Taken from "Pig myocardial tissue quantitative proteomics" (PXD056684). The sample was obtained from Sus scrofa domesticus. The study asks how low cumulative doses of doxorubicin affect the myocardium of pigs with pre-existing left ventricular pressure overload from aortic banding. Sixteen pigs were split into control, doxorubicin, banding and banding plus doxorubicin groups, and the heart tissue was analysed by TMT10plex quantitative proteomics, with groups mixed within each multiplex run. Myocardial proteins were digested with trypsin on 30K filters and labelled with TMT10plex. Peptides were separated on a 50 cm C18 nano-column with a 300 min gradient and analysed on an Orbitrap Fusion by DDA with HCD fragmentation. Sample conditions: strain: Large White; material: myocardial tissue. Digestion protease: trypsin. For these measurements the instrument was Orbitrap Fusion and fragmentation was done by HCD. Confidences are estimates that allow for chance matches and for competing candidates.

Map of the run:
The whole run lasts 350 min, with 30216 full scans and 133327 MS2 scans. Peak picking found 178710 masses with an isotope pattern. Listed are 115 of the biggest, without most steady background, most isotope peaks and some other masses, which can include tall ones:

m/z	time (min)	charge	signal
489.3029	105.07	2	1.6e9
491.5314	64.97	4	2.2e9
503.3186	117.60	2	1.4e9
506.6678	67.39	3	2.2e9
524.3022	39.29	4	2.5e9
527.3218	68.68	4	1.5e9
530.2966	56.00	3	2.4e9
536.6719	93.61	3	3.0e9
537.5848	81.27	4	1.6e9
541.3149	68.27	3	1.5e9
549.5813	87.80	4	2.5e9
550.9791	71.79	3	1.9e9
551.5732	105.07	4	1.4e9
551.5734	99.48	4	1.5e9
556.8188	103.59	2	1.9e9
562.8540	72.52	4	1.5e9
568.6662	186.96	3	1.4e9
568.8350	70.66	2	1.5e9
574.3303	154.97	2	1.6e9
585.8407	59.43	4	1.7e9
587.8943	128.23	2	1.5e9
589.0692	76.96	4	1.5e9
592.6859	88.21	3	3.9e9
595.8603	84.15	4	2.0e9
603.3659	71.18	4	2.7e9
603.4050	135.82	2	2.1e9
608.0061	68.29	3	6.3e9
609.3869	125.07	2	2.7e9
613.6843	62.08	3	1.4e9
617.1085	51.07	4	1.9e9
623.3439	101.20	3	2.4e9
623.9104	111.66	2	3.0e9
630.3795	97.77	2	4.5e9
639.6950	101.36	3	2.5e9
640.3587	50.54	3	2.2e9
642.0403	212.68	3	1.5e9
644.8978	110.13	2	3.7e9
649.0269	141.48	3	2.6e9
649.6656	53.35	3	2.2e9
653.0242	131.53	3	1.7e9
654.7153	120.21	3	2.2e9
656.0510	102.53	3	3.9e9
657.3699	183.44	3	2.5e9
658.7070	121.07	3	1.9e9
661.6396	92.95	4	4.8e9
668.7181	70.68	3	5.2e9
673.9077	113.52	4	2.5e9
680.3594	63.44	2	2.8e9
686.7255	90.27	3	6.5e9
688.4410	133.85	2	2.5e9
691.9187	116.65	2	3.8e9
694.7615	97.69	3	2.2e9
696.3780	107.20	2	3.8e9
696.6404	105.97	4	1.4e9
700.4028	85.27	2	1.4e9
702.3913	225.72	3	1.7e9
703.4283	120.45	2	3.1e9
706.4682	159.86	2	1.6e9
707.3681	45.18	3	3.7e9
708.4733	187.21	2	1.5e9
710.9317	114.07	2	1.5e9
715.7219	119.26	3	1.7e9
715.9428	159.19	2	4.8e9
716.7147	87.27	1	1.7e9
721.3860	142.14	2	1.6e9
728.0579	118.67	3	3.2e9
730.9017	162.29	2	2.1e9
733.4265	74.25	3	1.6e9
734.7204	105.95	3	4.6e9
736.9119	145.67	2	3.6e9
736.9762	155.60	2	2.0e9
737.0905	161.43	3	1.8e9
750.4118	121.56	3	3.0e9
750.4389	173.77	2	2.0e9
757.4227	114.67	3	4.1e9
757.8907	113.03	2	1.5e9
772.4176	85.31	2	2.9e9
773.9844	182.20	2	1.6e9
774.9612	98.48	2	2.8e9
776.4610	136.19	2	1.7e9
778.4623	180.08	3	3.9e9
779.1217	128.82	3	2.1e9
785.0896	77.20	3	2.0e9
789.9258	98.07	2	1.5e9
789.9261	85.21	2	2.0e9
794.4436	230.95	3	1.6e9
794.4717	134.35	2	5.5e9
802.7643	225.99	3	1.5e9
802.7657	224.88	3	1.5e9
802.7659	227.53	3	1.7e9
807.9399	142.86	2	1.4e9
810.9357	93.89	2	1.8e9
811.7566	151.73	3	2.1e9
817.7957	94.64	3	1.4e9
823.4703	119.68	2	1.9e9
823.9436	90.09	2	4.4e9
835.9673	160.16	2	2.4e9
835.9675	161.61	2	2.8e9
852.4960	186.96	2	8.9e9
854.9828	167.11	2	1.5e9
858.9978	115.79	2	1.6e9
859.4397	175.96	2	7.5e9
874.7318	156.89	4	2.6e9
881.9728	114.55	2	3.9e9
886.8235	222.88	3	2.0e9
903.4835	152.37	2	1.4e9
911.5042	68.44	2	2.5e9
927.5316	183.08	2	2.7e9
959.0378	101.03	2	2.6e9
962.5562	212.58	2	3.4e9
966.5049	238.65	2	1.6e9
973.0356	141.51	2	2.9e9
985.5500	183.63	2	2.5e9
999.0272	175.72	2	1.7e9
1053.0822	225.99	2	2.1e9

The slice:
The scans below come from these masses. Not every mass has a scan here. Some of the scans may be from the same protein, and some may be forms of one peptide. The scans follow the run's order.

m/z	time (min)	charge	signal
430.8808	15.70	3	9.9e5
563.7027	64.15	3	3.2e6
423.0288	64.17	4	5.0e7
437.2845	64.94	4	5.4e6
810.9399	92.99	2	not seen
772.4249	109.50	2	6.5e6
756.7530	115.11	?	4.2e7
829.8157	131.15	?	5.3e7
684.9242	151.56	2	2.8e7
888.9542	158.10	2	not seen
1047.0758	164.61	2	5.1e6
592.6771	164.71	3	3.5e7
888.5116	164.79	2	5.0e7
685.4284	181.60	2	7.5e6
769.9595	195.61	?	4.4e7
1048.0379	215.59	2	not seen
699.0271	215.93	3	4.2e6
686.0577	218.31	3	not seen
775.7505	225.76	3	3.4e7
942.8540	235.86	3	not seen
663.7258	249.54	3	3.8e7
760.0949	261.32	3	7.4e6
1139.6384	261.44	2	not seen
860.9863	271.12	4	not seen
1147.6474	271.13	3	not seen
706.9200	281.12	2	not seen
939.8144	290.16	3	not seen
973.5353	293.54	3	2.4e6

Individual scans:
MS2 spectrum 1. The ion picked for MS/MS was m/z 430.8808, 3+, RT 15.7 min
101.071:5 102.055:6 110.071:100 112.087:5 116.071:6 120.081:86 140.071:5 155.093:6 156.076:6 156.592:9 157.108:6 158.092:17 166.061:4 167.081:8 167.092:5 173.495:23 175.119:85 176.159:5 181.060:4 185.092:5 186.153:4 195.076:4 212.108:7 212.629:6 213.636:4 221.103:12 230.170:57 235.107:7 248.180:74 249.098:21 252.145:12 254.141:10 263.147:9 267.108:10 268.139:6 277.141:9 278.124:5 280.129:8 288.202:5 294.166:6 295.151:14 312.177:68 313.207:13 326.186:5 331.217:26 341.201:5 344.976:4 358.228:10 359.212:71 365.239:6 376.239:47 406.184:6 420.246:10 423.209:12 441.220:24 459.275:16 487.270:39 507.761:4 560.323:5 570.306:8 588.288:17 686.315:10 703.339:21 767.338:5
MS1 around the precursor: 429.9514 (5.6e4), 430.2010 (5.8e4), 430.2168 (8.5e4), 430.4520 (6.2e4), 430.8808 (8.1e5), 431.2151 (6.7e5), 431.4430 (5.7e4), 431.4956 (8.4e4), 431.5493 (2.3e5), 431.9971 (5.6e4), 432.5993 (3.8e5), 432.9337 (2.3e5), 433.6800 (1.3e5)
Marked peaks: 175.119 y1+, 312.177 y2+, 156.592 y2++, 441.220 y3+, 588.288 y4+, 359.212 b1+, 487.270 b2+, 703.339 b4+, 157.108 y1-H2O+, 158.092 y1-NH3+, 294.166 y2-H2O+, 295.151 y2-NH3+, 423.209 y3-H2O+, 212.108 y3-H2O++, 570.306 b3-H2O+, 686.315 b4-NH3+, 331.217 a1+, 459.275 a2+, 560.323 a3+, 249.098 int(EH-H2O), 267.108 int(EH), 101.071 imm. Q, 102.055 imm. E, 110.071 imm. H, 112.087 imm. R-NH3, 120.081 imm. F, 230.170 whole tag
Best candidate: (+229.16)-EQTDFEHR (prob. 0.99)
Source protein: ATP-dependent 6-phosphofructokinase, muscle type (PFKM, Q2HYU2)

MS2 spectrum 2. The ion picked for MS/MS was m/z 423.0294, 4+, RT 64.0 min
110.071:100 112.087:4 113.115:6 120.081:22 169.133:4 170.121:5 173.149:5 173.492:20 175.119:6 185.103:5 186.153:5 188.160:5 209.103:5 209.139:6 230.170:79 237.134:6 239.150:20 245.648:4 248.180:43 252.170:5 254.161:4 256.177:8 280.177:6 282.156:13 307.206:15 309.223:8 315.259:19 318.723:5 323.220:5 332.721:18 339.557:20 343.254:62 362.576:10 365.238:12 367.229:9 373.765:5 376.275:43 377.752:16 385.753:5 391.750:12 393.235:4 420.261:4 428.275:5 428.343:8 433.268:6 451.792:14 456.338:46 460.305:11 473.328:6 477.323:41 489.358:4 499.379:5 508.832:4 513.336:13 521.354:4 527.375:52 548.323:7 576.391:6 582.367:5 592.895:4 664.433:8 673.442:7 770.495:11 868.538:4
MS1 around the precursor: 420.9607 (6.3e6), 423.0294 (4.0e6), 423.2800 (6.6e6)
Marked peaks: 376.275 y1+, 477.323 y2+, 576.391 y3+, 673.442 y4+, 770.495 y5+, 385.753 y5++, 513.336 y7++, 343.254 b1+, 456.338 b2+, 527.375 b3+, 664.433 b4+, 332.721 b4++, 460.305 b6++, 307.206 b6+++, 508.832 b7++, 339.557 b7+++, 451.792 b6-NH3++, 315.259 a1+, 428.343 a2+, 499.379 a3+, 209.103 int(AH), 209.139 int(HV-CO), 237.134 int(HV), 254.161 int(RP), 256.177 int(VR), 393.235 int(HVR), 110.071 imm. H, 112.087 imm. R-NH3, 230.170 whole tag
Best candidate: (+229.16)-LLAHVRPPVTK(+229.16) (prob. 0.99)
Source protein: ATP-dependent 6-phosphofructokinase, muscle type (PFKM, Q2HYU2)

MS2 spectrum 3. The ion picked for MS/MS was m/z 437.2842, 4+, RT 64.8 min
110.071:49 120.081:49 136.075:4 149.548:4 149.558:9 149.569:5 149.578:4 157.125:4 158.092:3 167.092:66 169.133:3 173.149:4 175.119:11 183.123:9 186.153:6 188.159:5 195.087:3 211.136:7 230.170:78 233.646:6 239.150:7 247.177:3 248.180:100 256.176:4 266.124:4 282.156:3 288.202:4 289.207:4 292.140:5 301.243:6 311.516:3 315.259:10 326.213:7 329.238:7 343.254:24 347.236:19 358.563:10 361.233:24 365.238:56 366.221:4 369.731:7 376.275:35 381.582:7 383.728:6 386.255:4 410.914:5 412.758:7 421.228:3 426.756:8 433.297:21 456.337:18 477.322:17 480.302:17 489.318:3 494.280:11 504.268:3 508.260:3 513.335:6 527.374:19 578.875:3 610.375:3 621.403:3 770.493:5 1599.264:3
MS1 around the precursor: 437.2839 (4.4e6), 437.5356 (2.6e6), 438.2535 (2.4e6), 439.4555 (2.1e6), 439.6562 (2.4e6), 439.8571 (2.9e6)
Against scan 2, the neutral mass is about 57.02 Da heavier. Recurring here: that scan's b1+, b2+, b3+, y1+, y2+, y5+ and y7++. Moved by the same mass, divided by the ion's charge: that scan's b4++ to 361.233, b6+++ to 326.213, b7+++ to 358.563.
Marked peaks: 376.275 y1+, 477.322 y2+, 770.493 y5+, 513.335 y7++, 610.375 y8++, 343.254 b1+, 456.337 b2+, 527.374 b3+, 361.233 b4++, 326.213 b6+++, 358.563 b7+++, 480.302 b6-NH3++, 315.259 a1+, 110.071 imm. H, 230.170 whole tag
Best candidate: (+229.16)-LLAH(+57.02)VRPPVTK(+229.16) (prob. 0.90)
Source protein: ATP-dependent 6-phosphofructokinase, muscle type (PFKM, Q2HYU2)

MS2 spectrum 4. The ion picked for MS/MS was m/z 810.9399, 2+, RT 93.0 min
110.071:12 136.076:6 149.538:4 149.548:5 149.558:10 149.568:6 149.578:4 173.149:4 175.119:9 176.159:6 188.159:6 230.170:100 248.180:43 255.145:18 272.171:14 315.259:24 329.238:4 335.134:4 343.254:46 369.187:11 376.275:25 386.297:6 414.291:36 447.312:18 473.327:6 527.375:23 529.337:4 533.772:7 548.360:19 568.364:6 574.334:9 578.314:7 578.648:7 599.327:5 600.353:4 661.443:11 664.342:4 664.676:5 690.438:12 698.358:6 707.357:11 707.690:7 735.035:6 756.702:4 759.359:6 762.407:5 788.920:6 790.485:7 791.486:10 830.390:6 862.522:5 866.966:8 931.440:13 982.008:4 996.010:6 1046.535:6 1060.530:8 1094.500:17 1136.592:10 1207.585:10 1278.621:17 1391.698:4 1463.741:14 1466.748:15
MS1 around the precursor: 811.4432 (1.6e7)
Marked peaks: 175.119 y1+, 272.171 y2+, 599.327 y6+, 759.359 y7+, 830.390 y8+, 931.440 y9+, 1094.500 y10+, 1207.585 y11+, 1278.621 y12+, 343.254 b1+, 414.291 b2+, 527.375 b3+, 690.438 b4+, 791.486 b5+, 862.522 b6+, 1136.592 b9+, 255.145 y2-NH3+, 369.187 y3-NH3+, 315.259 a1+, 386.297 a2+, 136.076 imm. Y, 230.170 whole tag
Best candidate: (+229.16)-LALYTAC(+57.02)GGVNPR (prob. 0.99)
Source protein: Malic enzyme (A0A8D0P6J2)

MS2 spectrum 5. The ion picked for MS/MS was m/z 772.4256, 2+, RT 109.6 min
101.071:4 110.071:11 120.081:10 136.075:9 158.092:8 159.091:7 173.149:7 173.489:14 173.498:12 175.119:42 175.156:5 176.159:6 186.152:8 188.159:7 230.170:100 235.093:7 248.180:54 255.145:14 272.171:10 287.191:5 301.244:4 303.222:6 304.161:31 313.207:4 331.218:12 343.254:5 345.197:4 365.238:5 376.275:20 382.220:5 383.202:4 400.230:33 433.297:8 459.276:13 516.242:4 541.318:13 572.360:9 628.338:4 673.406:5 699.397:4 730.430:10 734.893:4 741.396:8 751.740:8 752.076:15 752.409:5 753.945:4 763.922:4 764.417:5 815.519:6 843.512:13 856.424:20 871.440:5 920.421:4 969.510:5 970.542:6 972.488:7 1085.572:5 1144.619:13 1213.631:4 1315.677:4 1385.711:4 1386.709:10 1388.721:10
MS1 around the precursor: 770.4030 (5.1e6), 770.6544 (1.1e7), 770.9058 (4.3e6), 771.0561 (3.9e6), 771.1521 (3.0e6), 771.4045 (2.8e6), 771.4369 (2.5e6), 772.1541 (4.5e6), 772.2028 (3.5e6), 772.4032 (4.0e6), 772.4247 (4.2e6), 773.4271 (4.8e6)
Marked peaks: 175.119 y1+, 272.171 y2+, 400.230 y3+, 871.440 y7+, 972.488 y8+, 1085.572 y9+, 1213.631 y10+, 331.218 b1+, 459.276 b2+, 572.360 b3+, 673.406 b4+, 730.430 b5+, 843.512 b6+, 1144.619 b8+, 158.092 y1-NH3+, 255.145 y2-NH3+, 382.220 y3-H2O+, 383.202 y3-NH3+, 303.222 a1+, 815.519 a6+, 101.071 imm. Q, 159.091 imm. W, 230.170 whole tag
Best candidate: (+229.16)-TQLTGLWDQPR (prob. 0.99)
Source protein: Alpha-methylacyl-CoA racemase (AMACR, A0A8D1PW39)

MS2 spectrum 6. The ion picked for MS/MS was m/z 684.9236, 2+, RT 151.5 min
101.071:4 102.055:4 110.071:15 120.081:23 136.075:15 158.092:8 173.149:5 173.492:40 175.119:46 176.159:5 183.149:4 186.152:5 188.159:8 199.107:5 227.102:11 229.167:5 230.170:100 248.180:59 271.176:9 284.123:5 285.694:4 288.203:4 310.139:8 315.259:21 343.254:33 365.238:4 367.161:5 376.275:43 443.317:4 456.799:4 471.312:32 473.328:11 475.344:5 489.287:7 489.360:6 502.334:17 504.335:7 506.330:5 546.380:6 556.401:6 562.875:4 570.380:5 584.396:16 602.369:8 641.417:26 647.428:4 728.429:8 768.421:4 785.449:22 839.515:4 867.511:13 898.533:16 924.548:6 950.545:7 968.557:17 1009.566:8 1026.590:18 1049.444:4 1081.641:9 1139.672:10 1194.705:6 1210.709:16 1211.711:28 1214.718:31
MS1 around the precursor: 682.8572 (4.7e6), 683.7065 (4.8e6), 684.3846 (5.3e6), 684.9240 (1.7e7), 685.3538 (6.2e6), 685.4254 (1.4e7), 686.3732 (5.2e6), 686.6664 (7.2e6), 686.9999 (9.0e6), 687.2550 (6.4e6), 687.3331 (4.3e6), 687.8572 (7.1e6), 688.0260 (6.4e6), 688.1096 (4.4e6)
Marked peaks: 175.119 y1+, 288.203 y2+, 502.334 y4+, 728.429 y6+, 785.449 y7+, 898.533 y8+, 1026.590 y9+, 343.254 b1+, 471.312 b2+, 584.396 b3+, 641.417 b4+, 867.511 b6+, 968.557 b7+, 1081.641 b8+, 158.092 y1-NH3+, 271.176 y2-NH3+, 768.421 y7-NH3+, 1009.566 y9-NH3+, 950.545 b7-H2O+, 315.259 a1+, 443.317 a2+, 556.401 a3+, 839.515 a6+, 284.123 int(GPE), 101.071 imm. Q, 102.055 imm. E, 230.170 whole tag
Best candidate: (+229.16)-LQLGPETLLR (prob. 0.99)
Source protein: Alpha-methylacyl-CoA racemase (AMACR, A0A8D1PW39)

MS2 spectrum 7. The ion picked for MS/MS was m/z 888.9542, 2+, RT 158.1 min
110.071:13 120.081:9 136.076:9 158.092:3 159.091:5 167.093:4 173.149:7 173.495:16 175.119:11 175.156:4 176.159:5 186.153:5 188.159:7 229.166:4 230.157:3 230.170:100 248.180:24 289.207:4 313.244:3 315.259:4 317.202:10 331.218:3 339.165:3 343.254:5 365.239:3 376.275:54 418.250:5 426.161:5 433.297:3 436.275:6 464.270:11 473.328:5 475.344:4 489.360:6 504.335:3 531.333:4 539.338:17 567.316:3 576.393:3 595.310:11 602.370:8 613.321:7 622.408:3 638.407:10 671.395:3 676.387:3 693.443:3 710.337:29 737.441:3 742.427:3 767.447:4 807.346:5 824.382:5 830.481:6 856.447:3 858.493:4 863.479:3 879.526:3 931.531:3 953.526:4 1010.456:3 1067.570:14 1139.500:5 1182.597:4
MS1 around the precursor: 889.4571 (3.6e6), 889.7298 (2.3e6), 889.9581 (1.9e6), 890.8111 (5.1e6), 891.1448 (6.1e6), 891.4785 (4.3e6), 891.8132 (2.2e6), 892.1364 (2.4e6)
Marked peaks: 376.275 y1+, 539.338 y2+, 638.407 y3+, 767.447 y4+, 953.526 y5+, 1067.570 y6+, 1182.597 y7+, 317.202 b1+, 464.270 b2+, 595.310 b3+, 710.337 b4+, 824.382 b5+, 1010.456 b6+, 1139.500 b7+, 807.346 b5-NH3+, 289.207 a1+, 436.275 a2+, 567.316 a3+, 120.081 imm. F, 136.076 imm. Y, 159.091 imm. W, 230.170 whole tag
Best candidate: (+229.16)-SFMN(+0.98)NWEVYK(+229.16) (prob. 0.99)
Source protein: ATP-dependent 6-phosphofructokinase, muscle type (PFKM, Q2HYU2)

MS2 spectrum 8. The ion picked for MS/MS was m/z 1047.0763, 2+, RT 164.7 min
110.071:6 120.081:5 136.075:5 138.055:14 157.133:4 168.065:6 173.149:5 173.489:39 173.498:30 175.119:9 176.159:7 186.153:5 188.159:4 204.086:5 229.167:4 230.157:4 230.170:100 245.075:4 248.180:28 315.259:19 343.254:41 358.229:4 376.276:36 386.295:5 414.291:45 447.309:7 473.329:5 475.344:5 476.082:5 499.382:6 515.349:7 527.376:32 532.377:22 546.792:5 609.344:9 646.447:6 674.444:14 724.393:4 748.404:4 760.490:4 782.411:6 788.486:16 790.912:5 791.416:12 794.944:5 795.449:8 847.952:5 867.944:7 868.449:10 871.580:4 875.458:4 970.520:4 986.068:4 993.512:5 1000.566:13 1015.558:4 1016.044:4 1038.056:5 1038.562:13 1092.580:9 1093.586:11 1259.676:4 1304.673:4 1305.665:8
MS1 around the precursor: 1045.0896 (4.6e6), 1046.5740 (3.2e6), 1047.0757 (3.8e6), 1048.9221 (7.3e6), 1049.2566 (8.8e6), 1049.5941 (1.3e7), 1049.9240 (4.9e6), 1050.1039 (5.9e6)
Marked peaks: no assignments
Best candidate: no reliable match

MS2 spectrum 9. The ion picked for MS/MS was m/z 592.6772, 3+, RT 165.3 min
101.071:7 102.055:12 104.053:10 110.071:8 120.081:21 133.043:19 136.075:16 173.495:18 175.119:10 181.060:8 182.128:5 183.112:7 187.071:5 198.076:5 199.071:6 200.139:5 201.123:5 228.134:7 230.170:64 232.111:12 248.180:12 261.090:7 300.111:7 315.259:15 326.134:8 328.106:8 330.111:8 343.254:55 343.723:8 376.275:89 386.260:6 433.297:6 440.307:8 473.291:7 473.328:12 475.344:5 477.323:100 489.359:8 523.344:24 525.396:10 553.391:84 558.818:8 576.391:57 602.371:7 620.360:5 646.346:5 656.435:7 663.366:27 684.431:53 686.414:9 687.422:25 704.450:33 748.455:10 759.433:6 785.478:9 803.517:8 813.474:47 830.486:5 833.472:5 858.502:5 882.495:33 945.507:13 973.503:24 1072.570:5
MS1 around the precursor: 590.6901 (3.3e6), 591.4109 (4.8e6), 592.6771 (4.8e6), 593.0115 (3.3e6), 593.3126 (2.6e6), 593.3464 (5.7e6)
Marked peaks: 376.275 y1+, 477.323 y2+, 576.391 y3+, 704.450 y4+, 803.517 y5+, 343.254 b1+, 440.307 b2+, 553.391 b3+, 684.431 b4+, 813.474 b5+, 973.503 b6+, 1072.570 b7+, 687.422 y4-NH3+, 343.723 y4-H2O++, 315.259 a1+, 525.396 a3+, 656.435 a4+, 785.478 a5+, 945.507 a6+, 183.112 int(VT-H2O), 200.139 int(VQ-CO), 201.123 int(VT), 228.134 int(VQ), 261.090 int(ME), 101.071 imm. Q, 102.055 imm. E, 104.053 imm. M, 133.043 imm. C(cam), 230.170 whole tag
Best candidate: (+229.16)-LPLMEC(+57.02)VQVTK(+229.16) (prob. 0.99)
Source protein: ATP-dependent 6-phosphofructokinase, muscle type (PFKM, Q2HYU2)

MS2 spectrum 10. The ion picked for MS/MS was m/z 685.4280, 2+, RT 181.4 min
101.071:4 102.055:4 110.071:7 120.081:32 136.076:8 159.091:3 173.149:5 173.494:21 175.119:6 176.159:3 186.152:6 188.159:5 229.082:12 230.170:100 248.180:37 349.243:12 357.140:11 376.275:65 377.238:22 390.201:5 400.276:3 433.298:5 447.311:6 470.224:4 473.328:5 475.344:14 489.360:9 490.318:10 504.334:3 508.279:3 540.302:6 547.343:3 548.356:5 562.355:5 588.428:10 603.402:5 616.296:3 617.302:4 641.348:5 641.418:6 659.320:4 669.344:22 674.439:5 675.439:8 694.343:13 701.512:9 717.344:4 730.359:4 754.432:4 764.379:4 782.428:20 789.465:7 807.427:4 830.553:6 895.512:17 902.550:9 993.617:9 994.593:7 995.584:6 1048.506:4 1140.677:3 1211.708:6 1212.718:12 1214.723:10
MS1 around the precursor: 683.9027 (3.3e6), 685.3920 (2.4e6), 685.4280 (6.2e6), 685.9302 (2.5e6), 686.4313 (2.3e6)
Marked peaks: 376.275 y1+, 475.344 y2+, 588.428 y3+, 701.512 y4+, 830.553 y5+, 993.617 y6+, 377.238 b1+, 540.302 b2+, 669.344 b3+, 782.428 b4+, 895.512 b5+, 349.243 a1+, 641.348 a3+, 754.432 a4+, 102.055 imm. E, 120.081 imm. F, 136.076 imm. Y, 230.170 whole tag
Best candidate: (+229.16)-FYELLVK(+229.16) (prob. 0.99)
Source protein: Alpha-methylacyl-CoA racemase (AMACR, A0A8D1PW39)

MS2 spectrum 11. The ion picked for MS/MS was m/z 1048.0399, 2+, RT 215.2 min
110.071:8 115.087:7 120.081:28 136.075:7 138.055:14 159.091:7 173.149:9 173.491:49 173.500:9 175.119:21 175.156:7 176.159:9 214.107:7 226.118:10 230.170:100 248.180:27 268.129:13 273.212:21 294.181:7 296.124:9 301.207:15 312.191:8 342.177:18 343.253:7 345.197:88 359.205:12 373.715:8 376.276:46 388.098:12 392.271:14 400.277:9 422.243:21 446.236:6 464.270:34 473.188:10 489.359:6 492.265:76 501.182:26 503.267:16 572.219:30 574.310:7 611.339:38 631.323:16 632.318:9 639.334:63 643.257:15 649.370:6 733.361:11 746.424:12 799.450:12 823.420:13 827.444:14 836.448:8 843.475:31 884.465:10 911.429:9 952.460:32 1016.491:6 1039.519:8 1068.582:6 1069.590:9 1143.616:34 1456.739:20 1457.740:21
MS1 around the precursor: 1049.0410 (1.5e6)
Marked peaks: 175.119 y1+, 359.205 y3+, 446.236 y4+, 632.318 y5+, 733.361 y6+, 1143.616 y10+, 1456.739 y13+, 345.197 b1+, 492.265 b2+, 639.334 b3+, 823.420 b5+, 952.460 b6+, 342.177 y3-NH3+, 464.270 a2+, 611.339 a3+, 1039.519 precursor-NH3++, 294.181 int(PLT-H2O), 312.191 int(PLT), 120.081 imm. F, 159.091 imm. W, 230.170 whole tag, 1457.740 y13+ isotope
Best candidate: (+229.16)-DFFPSEPLTVTWSPSR (prob. 0.99)
Source protein: IgM (A0A480QMR6)

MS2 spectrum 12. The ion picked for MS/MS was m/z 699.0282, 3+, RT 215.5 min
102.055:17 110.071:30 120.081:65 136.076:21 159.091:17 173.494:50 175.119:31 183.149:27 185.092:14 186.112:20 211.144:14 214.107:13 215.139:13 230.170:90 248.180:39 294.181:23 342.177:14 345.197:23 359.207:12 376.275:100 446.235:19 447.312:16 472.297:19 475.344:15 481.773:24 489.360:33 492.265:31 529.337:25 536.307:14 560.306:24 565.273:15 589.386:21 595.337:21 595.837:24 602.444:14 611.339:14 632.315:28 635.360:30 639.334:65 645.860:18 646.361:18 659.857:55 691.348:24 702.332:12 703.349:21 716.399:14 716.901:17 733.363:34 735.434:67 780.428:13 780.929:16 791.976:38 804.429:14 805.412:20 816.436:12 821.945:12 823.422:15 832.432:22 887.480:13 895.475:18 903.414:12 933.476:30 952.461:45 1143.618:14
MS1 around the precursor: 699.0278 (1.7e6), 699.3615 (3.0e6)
Same neutral mass as scan 11, at another charge and at about the same time. Shared peaks include scan 11's b5+, b6+, y1+, y3+, y4+, y5+, y6+ and y10+.
Marked peaks: 175.119 y1+, 359.207 y3+, 446.235 y4+, 632.315 y5+, 733.363 y6+, 832.432 y7+, 933.476 y8+, 1143.618 y10+, 345.197 b1+, 492.265 b2+, 639.334 b3+, 823.422 b5+, 952.461 b6+, 342.177 y3-NH3+, 805.412 b5-H2O+, 611.339 a3+, 102.055 imm. E, 120.081 imm. F, 159.091 imm. W, 230.170 whole tag
Best candidate: (+229.16)-DFFPSEPLTVTWSPSR (prob. 0.99)
Source protein: IgM (A0A480QMR6)
Looks chimeric with: (+229.16)-AVC(+57.02)MLSNTTAIAEAWAR/3 at m/z 698.69, with 560.306 b3+, 691.348 b4+, 703.349 y6+, 804.429 b5+, 816.436 y7+

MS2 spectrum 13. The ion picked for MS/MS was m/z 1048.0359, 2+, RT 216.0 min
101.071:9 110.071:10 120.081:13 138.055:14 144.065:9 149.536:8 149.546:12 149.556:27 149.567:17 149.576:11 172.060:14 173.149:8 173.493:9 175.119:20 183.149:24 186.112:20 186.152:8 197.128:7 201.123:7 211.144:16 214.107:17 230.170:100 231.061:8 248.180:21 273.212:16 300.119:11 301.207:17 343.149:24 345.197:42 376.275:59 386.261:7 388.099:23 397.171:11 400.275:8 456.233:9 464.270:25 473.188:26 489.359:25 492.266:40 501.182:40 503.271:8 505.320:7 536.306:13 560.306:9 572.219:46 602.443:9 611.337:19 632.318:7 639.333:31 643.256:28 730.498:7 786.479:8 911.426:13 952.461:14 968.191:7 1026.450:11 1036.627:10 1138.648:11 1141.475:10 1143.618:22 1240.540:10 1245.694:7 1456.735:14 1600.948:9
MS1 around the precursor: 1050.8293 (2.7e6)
Same neutral mass as scan 12, at another charge and at about the same time. The peaks in common include scan 12's b1+, b2+, b3+, b6+, y1+, y5+ and y10+.
Marked peaks: 175.119 y1+, 632.318 y5+, 1143.618 y10+, 1456.735 y13+, 345.197 b1+, 492.266 b2+, 639.333 b3+, 952.461 b6+, 464.270 a2+, 611.337 a3+, 120.081 imm. F, 230.170 whole tag
Best candidate: (+229.16)-DFFPSEPLTVTWSPSR (prob. 0.90)
Source protein: IgM (A0A480QMR6)

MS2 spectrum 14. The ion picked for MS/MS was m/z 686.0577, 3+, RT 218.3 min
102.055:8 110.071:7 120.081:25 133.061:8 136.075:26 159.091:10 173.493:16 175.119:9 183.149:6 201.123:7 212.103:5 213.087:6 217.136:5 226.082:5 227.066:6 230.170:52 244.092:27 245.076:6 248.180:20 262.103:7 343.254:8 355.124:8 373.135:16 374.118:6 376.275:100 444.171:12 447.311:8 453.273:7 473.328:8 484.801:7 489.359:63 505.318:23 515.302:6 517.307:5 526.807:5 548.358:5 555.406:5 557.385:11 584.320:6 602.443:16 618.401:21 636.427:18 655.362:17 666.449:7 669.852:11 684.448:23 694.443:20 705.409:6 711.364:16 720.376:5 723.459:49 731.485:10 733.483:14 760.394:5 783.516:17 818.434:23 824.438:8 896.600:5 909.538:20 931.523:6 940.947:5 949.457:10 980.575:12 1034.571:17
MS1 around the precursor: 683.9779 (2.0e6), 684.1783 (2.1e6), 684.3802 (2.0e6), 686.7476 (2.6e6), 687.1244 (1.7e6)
Marked peaks: no assignments
Best candidate: not identified

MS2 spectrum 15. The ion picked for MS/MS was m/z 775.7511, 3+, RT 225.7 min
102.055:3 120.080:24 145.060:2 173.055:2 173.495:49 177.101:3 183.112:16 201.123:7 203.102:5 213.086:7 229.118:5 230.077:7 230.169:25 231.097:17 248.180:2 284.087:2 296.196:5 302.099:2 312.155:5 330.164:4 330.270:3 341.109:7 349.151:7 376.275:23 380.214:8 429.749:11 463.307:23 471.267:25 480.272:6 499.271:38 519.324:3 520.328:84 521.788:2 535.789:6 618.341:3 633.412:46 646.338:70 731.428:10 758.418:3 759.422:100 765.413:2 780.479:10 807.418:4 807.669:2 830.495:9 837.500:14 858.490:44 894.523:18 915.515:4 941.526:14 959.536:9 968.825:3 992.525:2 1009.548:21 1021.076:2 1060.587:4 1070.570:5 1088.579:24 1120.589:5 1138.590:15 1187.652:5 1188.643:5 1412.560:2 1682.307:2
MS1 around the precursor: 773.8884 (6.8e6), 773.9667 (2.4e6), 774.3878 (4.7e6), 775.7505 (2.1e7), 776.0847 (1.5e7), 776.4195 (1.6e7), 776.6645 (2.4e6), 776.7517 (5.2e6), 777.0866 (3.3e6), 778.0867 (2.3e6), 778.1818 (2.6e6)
Marked peaks: no assignments
Best candidate: no reliable match

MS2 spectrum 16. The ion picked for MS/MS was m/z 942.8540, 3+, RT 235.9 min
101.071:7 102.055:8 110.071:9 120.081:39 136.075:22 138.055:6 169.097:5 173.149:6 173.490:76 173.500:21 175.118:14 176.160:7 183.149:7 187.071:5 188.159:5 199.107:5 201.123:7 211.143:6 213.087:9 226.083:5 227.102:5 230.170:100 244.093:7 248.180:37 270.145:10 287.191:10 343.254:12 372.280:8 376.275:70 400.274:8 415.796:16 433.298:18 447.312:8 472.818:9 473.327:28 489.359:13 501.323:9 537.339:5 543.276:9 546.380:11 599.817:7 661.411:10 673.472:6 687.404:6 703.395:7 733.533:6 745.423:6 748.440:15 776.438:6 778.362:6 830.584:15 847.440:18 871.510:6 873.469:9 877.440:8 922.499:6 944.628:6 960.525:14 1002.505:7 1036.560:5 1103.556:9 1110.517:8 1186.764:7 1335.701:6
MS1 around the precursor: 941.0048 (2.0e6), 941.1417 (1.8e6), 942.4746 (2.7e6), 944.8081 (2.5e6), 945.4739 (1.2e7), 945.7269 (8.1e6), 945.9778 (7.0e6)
Marked peaks: no assignments
Best candidate: none found
Several fragments fit a peptide of similar m/z: (+229.16)-GITWGEETLMEYLENPK(+229.16)K(+229.16)/3 at m/z 942.52, with 376.275 y1+, 400.274 b2+, 501.323 b3+, 687.404 b4+, 733.533 y2+, 830.584 y3+, 873.469 b6+, 944.628 y4+, 1002.505 b7+, 1103.556 b8+, 1186.764 y6+

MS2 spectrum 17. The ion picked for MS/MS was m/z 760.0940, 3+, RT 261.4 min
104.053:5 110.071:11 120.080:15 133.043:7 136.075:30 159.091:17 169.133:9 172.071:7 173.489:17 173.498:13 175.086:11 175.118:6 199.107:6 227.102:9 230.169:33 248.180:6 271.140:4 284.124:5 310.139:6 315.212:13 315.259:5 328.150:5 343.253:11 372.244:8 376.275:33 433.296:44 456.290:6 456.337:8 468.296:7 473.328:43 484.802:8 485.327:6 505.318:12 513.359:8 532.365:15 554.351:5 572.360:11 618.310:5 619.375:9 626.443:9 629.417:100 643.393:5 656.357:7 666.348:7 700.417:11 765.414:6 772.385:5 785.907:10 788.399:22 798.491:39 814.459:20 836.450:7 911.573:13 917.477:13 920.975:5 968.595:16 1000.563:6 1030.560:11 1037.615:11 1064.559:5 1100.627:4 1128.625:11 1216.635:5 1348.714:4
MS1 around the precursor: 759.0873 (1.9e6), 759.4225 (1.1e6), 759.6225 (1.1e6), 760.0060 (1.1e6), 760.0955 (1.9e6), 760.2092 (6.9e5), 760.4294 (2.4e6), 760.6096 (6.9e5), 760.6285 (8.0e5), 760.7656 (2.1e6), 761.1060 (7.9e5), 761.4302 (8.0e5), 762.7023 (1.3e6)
Marked peaks: 376.275 y1+, 433.296 y2+, 532.365 y3+, 629.417 y4+, 315.212 y4++, 343.253 b1+, 456.337 b2+, 513.359 b3+, 626.443 b4+, 798.491 b6+, 911.573 b7+, 968.595 b8+, 1128.625 b9+, 1348.714 b11+, 315.259 a1+, 1100.627 a9+, 104.053 imm. M, 133.043 imm. C(cam), 136.075 imm. Y, 230.169 whole tag
Best candidate: (+229.16)-ILGLGDLGC(+57.02)YGMGIPVGK(+229.16) (prob. 0.99)
Source protein: Malic enzyme (A0A8D0P6J2)

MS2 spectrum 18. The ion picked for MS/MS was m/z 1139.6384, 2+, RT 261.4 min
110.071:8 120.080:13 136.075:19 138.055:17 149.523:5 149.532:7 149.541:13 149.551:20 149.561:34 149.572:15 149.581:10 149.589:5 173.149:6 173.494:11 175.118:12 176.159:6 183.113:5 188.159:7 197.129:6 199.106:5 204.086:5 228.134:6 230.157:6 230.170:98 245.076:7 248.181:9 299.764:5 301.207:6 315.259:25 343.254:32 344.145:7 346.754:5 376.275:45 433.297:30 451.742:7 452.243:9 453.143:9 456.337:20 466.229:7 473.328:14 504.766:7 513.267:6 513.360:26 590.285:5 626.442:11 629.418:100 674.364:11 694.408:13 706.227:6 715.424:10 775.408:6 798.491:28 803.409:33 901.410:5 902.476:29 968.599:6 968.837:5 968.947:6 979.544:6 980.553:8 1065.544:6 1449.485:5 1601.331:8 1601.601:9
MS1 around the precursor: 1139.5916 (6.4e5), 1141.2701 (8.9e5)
The same neutral mass as scan 17, at another charge and at about the same time. Recurring here: scan 17's b2+, b3+, b4+, b6+, b8+, y1+, y2+ and y4+.
Marked peaks: 376.275 y1+, 433.297 y2+, 629.418 y4+, 343.254 b1+, 456.337 b2+, 513.360 b3+, 626.442 b4+, 798.491 b6+, 968.599 b8+, 315.259 a1+, 228.134 int(GLG), 136.075 imm. Y, 230.170 whole tag
Best candidate: (+229.16)-ILGLGDLGC(+57.02)YGMGIPVGK(+229.16) (prob. 0.99)
Source protein: Malic enzyme (A0A8D0P6J2)
Looks chimeric with: (+229.16)-ASNTAEVYFDEVQVPTENVLGEVGGGFK(+229.16)/3 at m/z 1138.92, with 674.364 b5+, 694.408 y5+, 803.409 b6+, 902.476 b7+, 979.544 y8+, 1065.544 b8+

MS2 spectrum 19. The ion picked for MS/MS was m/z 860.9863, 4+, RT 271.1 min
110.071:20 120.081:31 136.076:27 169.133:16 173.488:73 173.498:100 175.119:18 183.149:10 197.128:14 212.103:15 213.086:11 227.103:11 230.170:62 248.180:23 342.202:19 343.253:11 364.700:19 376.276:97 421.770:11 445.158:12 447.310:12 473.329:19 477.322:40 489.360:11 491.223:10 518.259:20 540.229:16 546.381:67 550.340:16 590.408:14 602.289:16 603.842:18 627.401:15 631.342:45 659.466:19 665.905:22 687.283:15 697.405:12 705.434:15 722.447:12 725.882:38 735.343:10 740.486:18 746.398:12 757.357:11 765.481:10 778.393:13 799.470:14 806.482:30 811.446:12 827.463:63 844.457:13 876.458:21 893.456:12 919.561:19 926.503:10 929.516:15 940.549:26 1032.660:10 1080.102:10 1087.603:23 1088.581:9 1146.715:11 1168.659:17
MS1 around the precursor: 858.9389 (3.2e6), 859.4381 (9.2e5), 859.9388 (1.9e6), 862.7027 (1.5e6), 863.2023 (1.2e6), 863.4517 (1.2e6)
Marked peaks: 376.276 y1+, 489.360 y2+, 546.381 y3+, 659.466 y4+, 1032.660 y7+, 765.481 y11++, 1087.603 y17++, 518.259 b2+, 631.342 b3+, 827.463 b5+, 940.549 b6+, 1168.659 b8+, 799.470 a5+, 342.202 int(LLD), 136.076 imm. Y, 230.170 whole tag
Best candidate: (+229.16)-QC(+57.02)LPVLLDVGTNNEELLRDPLYIGLK(+229.16) (prob. 0.90)
Source protein: Malic enzyme (A0A8D0P6J2)

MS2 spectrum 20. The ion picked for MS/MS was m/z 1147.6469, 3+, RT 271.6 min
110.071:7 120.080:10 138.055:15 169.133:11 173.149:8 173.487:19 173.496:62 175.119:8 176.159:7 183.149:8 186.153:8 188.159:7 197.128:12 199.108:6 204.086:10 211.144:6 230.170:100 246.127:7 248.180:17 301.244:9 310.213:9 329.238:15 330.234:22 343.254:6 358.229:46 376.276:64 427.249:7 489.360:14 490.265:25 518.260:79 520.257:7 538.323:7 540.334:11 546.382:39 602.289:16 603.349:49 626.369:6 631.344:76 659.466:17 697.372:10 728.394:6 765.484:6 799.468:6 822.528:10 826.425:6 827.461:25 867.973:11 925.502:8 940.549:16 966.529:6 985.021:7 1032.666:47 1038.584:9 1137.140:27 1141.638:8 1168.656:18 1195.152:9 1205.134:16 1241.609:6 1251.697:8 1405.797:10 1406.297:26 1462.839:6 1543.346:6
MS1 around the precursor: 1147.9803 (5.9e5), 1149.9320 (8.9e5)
Same neutral mass as scan 19, in a different charge state and at about the same time. Recurring here: that scan's b6+, b8+, y1+, y2+, y3+, y4+, y7+ and y11++.
Marked peaks: 376.276 y1+, 489.360 y2+, 546.382 y3+, 659.466 y4+, 330.234 y4++, 822.528 y5+, 1032.666 y7+, 765.484 y11++, 1137.140 y18++, 1405.797 y23++, 358.229 b1+, 518.260 b2+, 631.344 b3+, 728.394 b4+, 827.461 b5+, 940.549 b6+, 1168.656 b8+, 1205.134 b19++, 490.265 a2+, 603.349 a3+, 799.468 a5+, 1141.638 precursor-H2O+++, 169.133 int(PV-CO), 183.149 int(LP-CO), 197.128 int(PV), 211.144 int(LP), 310.213 int(LPV), 538.323 int(PVLLD), 230.170 whole tag, 1406.297 y23++ isotope
Best candidate: (+229.16)-QC(+57.02)LPVLLDVGTNNEELLRDPLYIGLK(+229.16) (prob. 0.99)
Source protein: Malic enzyme (A0A8D0P6J2)

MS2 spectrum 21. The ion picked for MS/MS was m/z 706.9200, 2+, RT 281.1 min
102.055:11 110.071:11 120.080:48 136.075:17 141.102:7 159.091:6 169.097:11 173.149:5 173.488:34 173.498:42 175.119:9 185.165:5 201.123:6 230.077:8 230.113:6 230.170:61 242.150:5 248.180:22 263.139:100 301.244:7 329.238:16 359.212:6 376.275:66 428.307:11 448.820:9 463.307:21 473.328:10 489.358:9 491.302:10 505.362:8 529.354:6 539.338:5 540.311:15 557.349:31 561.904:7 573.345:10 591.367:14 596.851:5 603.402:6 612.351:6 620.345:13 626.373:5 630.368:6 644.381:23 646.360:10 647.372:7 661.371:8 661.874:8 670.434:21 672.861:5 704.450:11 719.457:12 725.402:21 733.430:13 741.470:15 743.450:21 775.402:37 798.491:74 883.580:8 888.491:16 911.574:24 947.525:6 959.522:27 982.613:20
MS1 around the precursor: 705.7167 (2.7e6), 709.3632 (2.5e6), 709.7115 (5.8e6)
Marked peaks: 263.139 y2+, 329.238 b1+, 428.307 b2+, 557.349 b3+, 670.434 b4+, 741.470 b5+, 798.491 b6+, 911.574 b7+, 982.613 b8+, 539.338 b3-H2O+, 301.244 a1+, 529.354 a3+, 883.580 a7+, 242.150 int(LAG), 102.055 imm. E, 120.080 imm. F, 230.170 whole tag
Best candidate: (+229.16)-VVELAGLAPAPF (prob. 0.99)
Source protein: Alpha-methylacyl-CoA racemase (AMACR, A0A8D1PW39)

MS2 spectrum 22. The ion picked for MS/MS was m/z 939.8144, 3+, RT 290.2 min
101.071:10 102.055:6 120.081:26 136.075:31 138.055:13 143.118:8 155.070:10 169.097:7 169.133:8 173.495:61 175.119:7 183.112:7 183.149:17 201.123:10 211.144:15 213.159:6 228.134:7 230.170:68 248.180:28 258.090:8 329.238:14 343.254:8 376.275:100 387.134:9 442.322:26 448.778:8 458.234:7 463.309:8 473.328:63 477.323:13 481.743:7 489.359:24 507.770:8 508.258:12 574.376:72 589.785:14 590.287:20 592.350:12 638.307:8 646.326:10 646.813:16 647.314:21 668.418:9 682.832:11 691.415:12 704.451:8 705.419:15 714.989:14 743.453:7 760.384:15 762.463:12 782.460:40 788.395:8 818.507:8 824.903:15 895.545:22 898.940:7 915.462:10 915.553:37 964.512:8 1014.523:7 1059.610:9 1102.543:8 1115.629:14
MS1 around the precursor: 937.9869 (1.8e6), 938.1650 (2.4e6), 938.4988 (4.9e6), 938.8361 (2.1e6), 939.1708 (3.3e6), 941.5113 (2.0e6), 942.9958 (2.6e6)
Marked peaks: 376.275 y1+, 592.350 y3+, 691.415 y4+, 329.238 b1+, 589.785 b8++, 646.326 b9++, 760.384 b11++, 824.903 b12++, 101.071 imm. Q, 102.055 imm. E, 120.081 imm. F, 136.075 imm. Y, 230.170 whole tag, 590.287 b8++ isotope
Best candidate: (+229.16)-VRGQDYDDLLDEFMQAVTDK(+229.16) as its M+1 isotope (prob. 0.90)
Source protein: Malic enzyme (A0A8D0P6J2)

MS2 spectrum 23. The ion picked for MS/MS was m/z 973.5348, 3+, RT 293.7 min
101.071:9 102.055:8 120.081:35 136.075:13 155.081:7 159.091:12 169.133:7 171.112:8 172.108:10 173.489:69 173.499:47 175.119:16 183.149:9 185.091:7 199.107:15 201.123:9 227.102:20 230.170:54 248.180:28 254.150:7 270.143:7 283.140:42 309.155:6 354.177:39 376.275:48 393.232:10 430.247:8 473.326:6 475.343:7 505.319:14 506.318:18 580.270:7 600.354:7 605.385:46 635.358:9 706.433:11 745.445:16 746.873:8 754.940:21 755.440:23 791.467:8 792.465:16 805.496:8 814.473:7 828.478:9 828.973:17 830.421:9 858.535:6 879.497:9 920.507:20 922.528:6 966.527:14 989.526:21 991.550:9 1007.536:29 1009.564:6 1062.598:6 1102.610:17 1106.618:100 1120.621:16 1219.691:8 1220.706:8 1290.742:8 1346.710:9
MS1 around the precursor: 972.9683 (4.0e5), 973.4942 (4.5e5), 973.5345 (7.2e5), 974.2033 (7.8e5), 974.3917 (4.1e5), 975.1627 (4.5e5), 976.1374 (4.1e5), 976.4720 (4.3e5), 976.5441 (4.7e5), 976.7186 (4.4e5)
Marked peaks: 175.119 y1+, 1009.564 y9+, 1106.618 y10+, 1219.691 y11+, 1290.742 y12+, 393.232 b1+, 506.318 b2+, 605.385 b3+, 791.467 b4+, 920.507 b5+, 1007.536 b6+, 1120.621 b7+, 1346.710 b9+, 991.550 y9-H2O+, 989.526 b6-H2O+, 1102.610 b7-H2O+, 283.140 int(PGQ), 354.177 int(PGQA), 580.270 int(PEPGQA), 101.071 imm. Q, 102.055 imm. E, 136.075 imm. Y, 159.091 imm. W, 230.170 whole tag
Best candidate: (+229.16)-YLVWESLPEPGQAIPTYAVTSVLR (prob. 0.99)
Source protein: IgM (A0A480QMR6)

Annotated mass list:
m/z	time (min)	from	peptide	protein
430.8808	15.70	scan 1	(+229.16)-EQTDFEHR	PFKM
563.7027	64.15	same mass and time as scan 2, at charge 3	(+229.16)-LLAHVRPPVTK(+229.16)	PFKM
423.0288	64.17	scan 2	(+229.16)-LLAHVRPPVTK(+229.16)	PFKM
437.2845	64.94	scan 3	(+229.16)-LLAH(+57.02)VRPPVTK(+229.16)	PFKM
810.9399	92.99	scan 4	(+229.16)-LALYTAC(+57.02)GGVNPR	Malic enzyme (A0A8D0P6J2)
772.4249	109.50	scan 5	(+229.16)-TQLTGLWDQPR	AMACR
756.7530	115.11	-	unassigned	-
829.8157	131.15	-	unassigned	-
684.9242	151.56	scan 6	(+229.16)-LQLGPETLLR	AMACR
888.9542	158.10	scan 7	(+229.16)-SFMN(+0.98)NWEVYK(+229.16)	PFKM
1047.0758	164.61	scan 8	unassigned	-
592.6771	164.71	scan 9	(+229.16)-LPLMEC(+57.02)VQVTK(+229.16)	PFKM
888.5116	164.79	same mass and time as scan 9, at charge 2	(+229.16)-LPLMEC(+57.02)VQVTK(+229.16)	PFKM
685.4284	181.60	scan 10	(+229.16)-FYELLVK(+229.16)	AMACR
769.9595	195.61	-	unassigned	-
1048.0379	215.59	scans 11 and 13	(+229.16)-DFFPSEPLTVTWSPSR	IgM (A0A480QMR6)
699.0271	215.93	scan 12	(+229.16)-DFFPSEPLTVTWSPSR	IgM (A0A480QMR6)
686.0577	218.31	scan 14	unassigned	-
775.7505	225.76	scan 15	unassigned	-
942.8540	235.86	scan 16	unassigned	-
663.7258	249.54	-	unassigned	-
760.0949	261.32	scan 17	(+229.16)-ILGLGDLGC(+57.02)YGMGIPVGK(+229.16)	Malic enzyme (A0A8D0P6J2)
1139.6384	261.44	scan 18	(+229.16)-ILGLGDLGC(+57.02)YGMGIPVGK(+229.16)	Malic enzyme (A0A8D0P6J2)
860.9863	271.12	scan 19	(+229.16)-QC(+57.02)LPVLLDVGTNNEELLRDPLYIGLK(+229.16)	Malic enzyme (A0A8D0P6J2)
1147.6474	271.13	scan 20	(+229.16)-QC(+57.02)LPVLLDVGTNNEELLRDPLYIGLK(+229.16)	Malic enzyme (A0A8D0P6J2)
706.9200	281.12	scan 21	(+229.16)-VVELAGLAPAPF	AMACR
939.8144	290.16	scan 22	(+229.16)-VRGQDYDDLLDEFMQAVTDK(+229.16) as its M+1 isotope	Malic enzyme (A0A8D0P6J2)
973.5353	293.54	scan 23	(+229.16)-YLVWESLPEPGQAIPTYAVTSVLR	IgM (A0A480QMR6)

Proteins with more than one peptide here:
- Scans 1, 2, 3, 7 and 9: 4 peptides of ATP-dependent 6-phosphofructokinase, muscle type (PFKM, Q2HYU2). These scans cover residues 346-356, 377-397 and 728-735 of its 780 residues.
- Scans 4, 17, 18, 19, 20 and 22: 4 peptides of Malic enzyme (A0A8D0P6J2). These scans cover residues 220-276 and 280-299 of its 633 residues.
- Scans 5, 6, 10 and 21: 4 peptides of Alpha-methylacyl-CoA racemase (AMACR, A0A8D1PW39). These scans cover residues 12-23, 92-101, 202-212 and 244-250 of its 386 residues.
- Scans 11, 12, 13 and 23: 2 peptides of IgM (A0A480QMR6). These scans cover residues 69-84 and 304-327 of its 381 residues.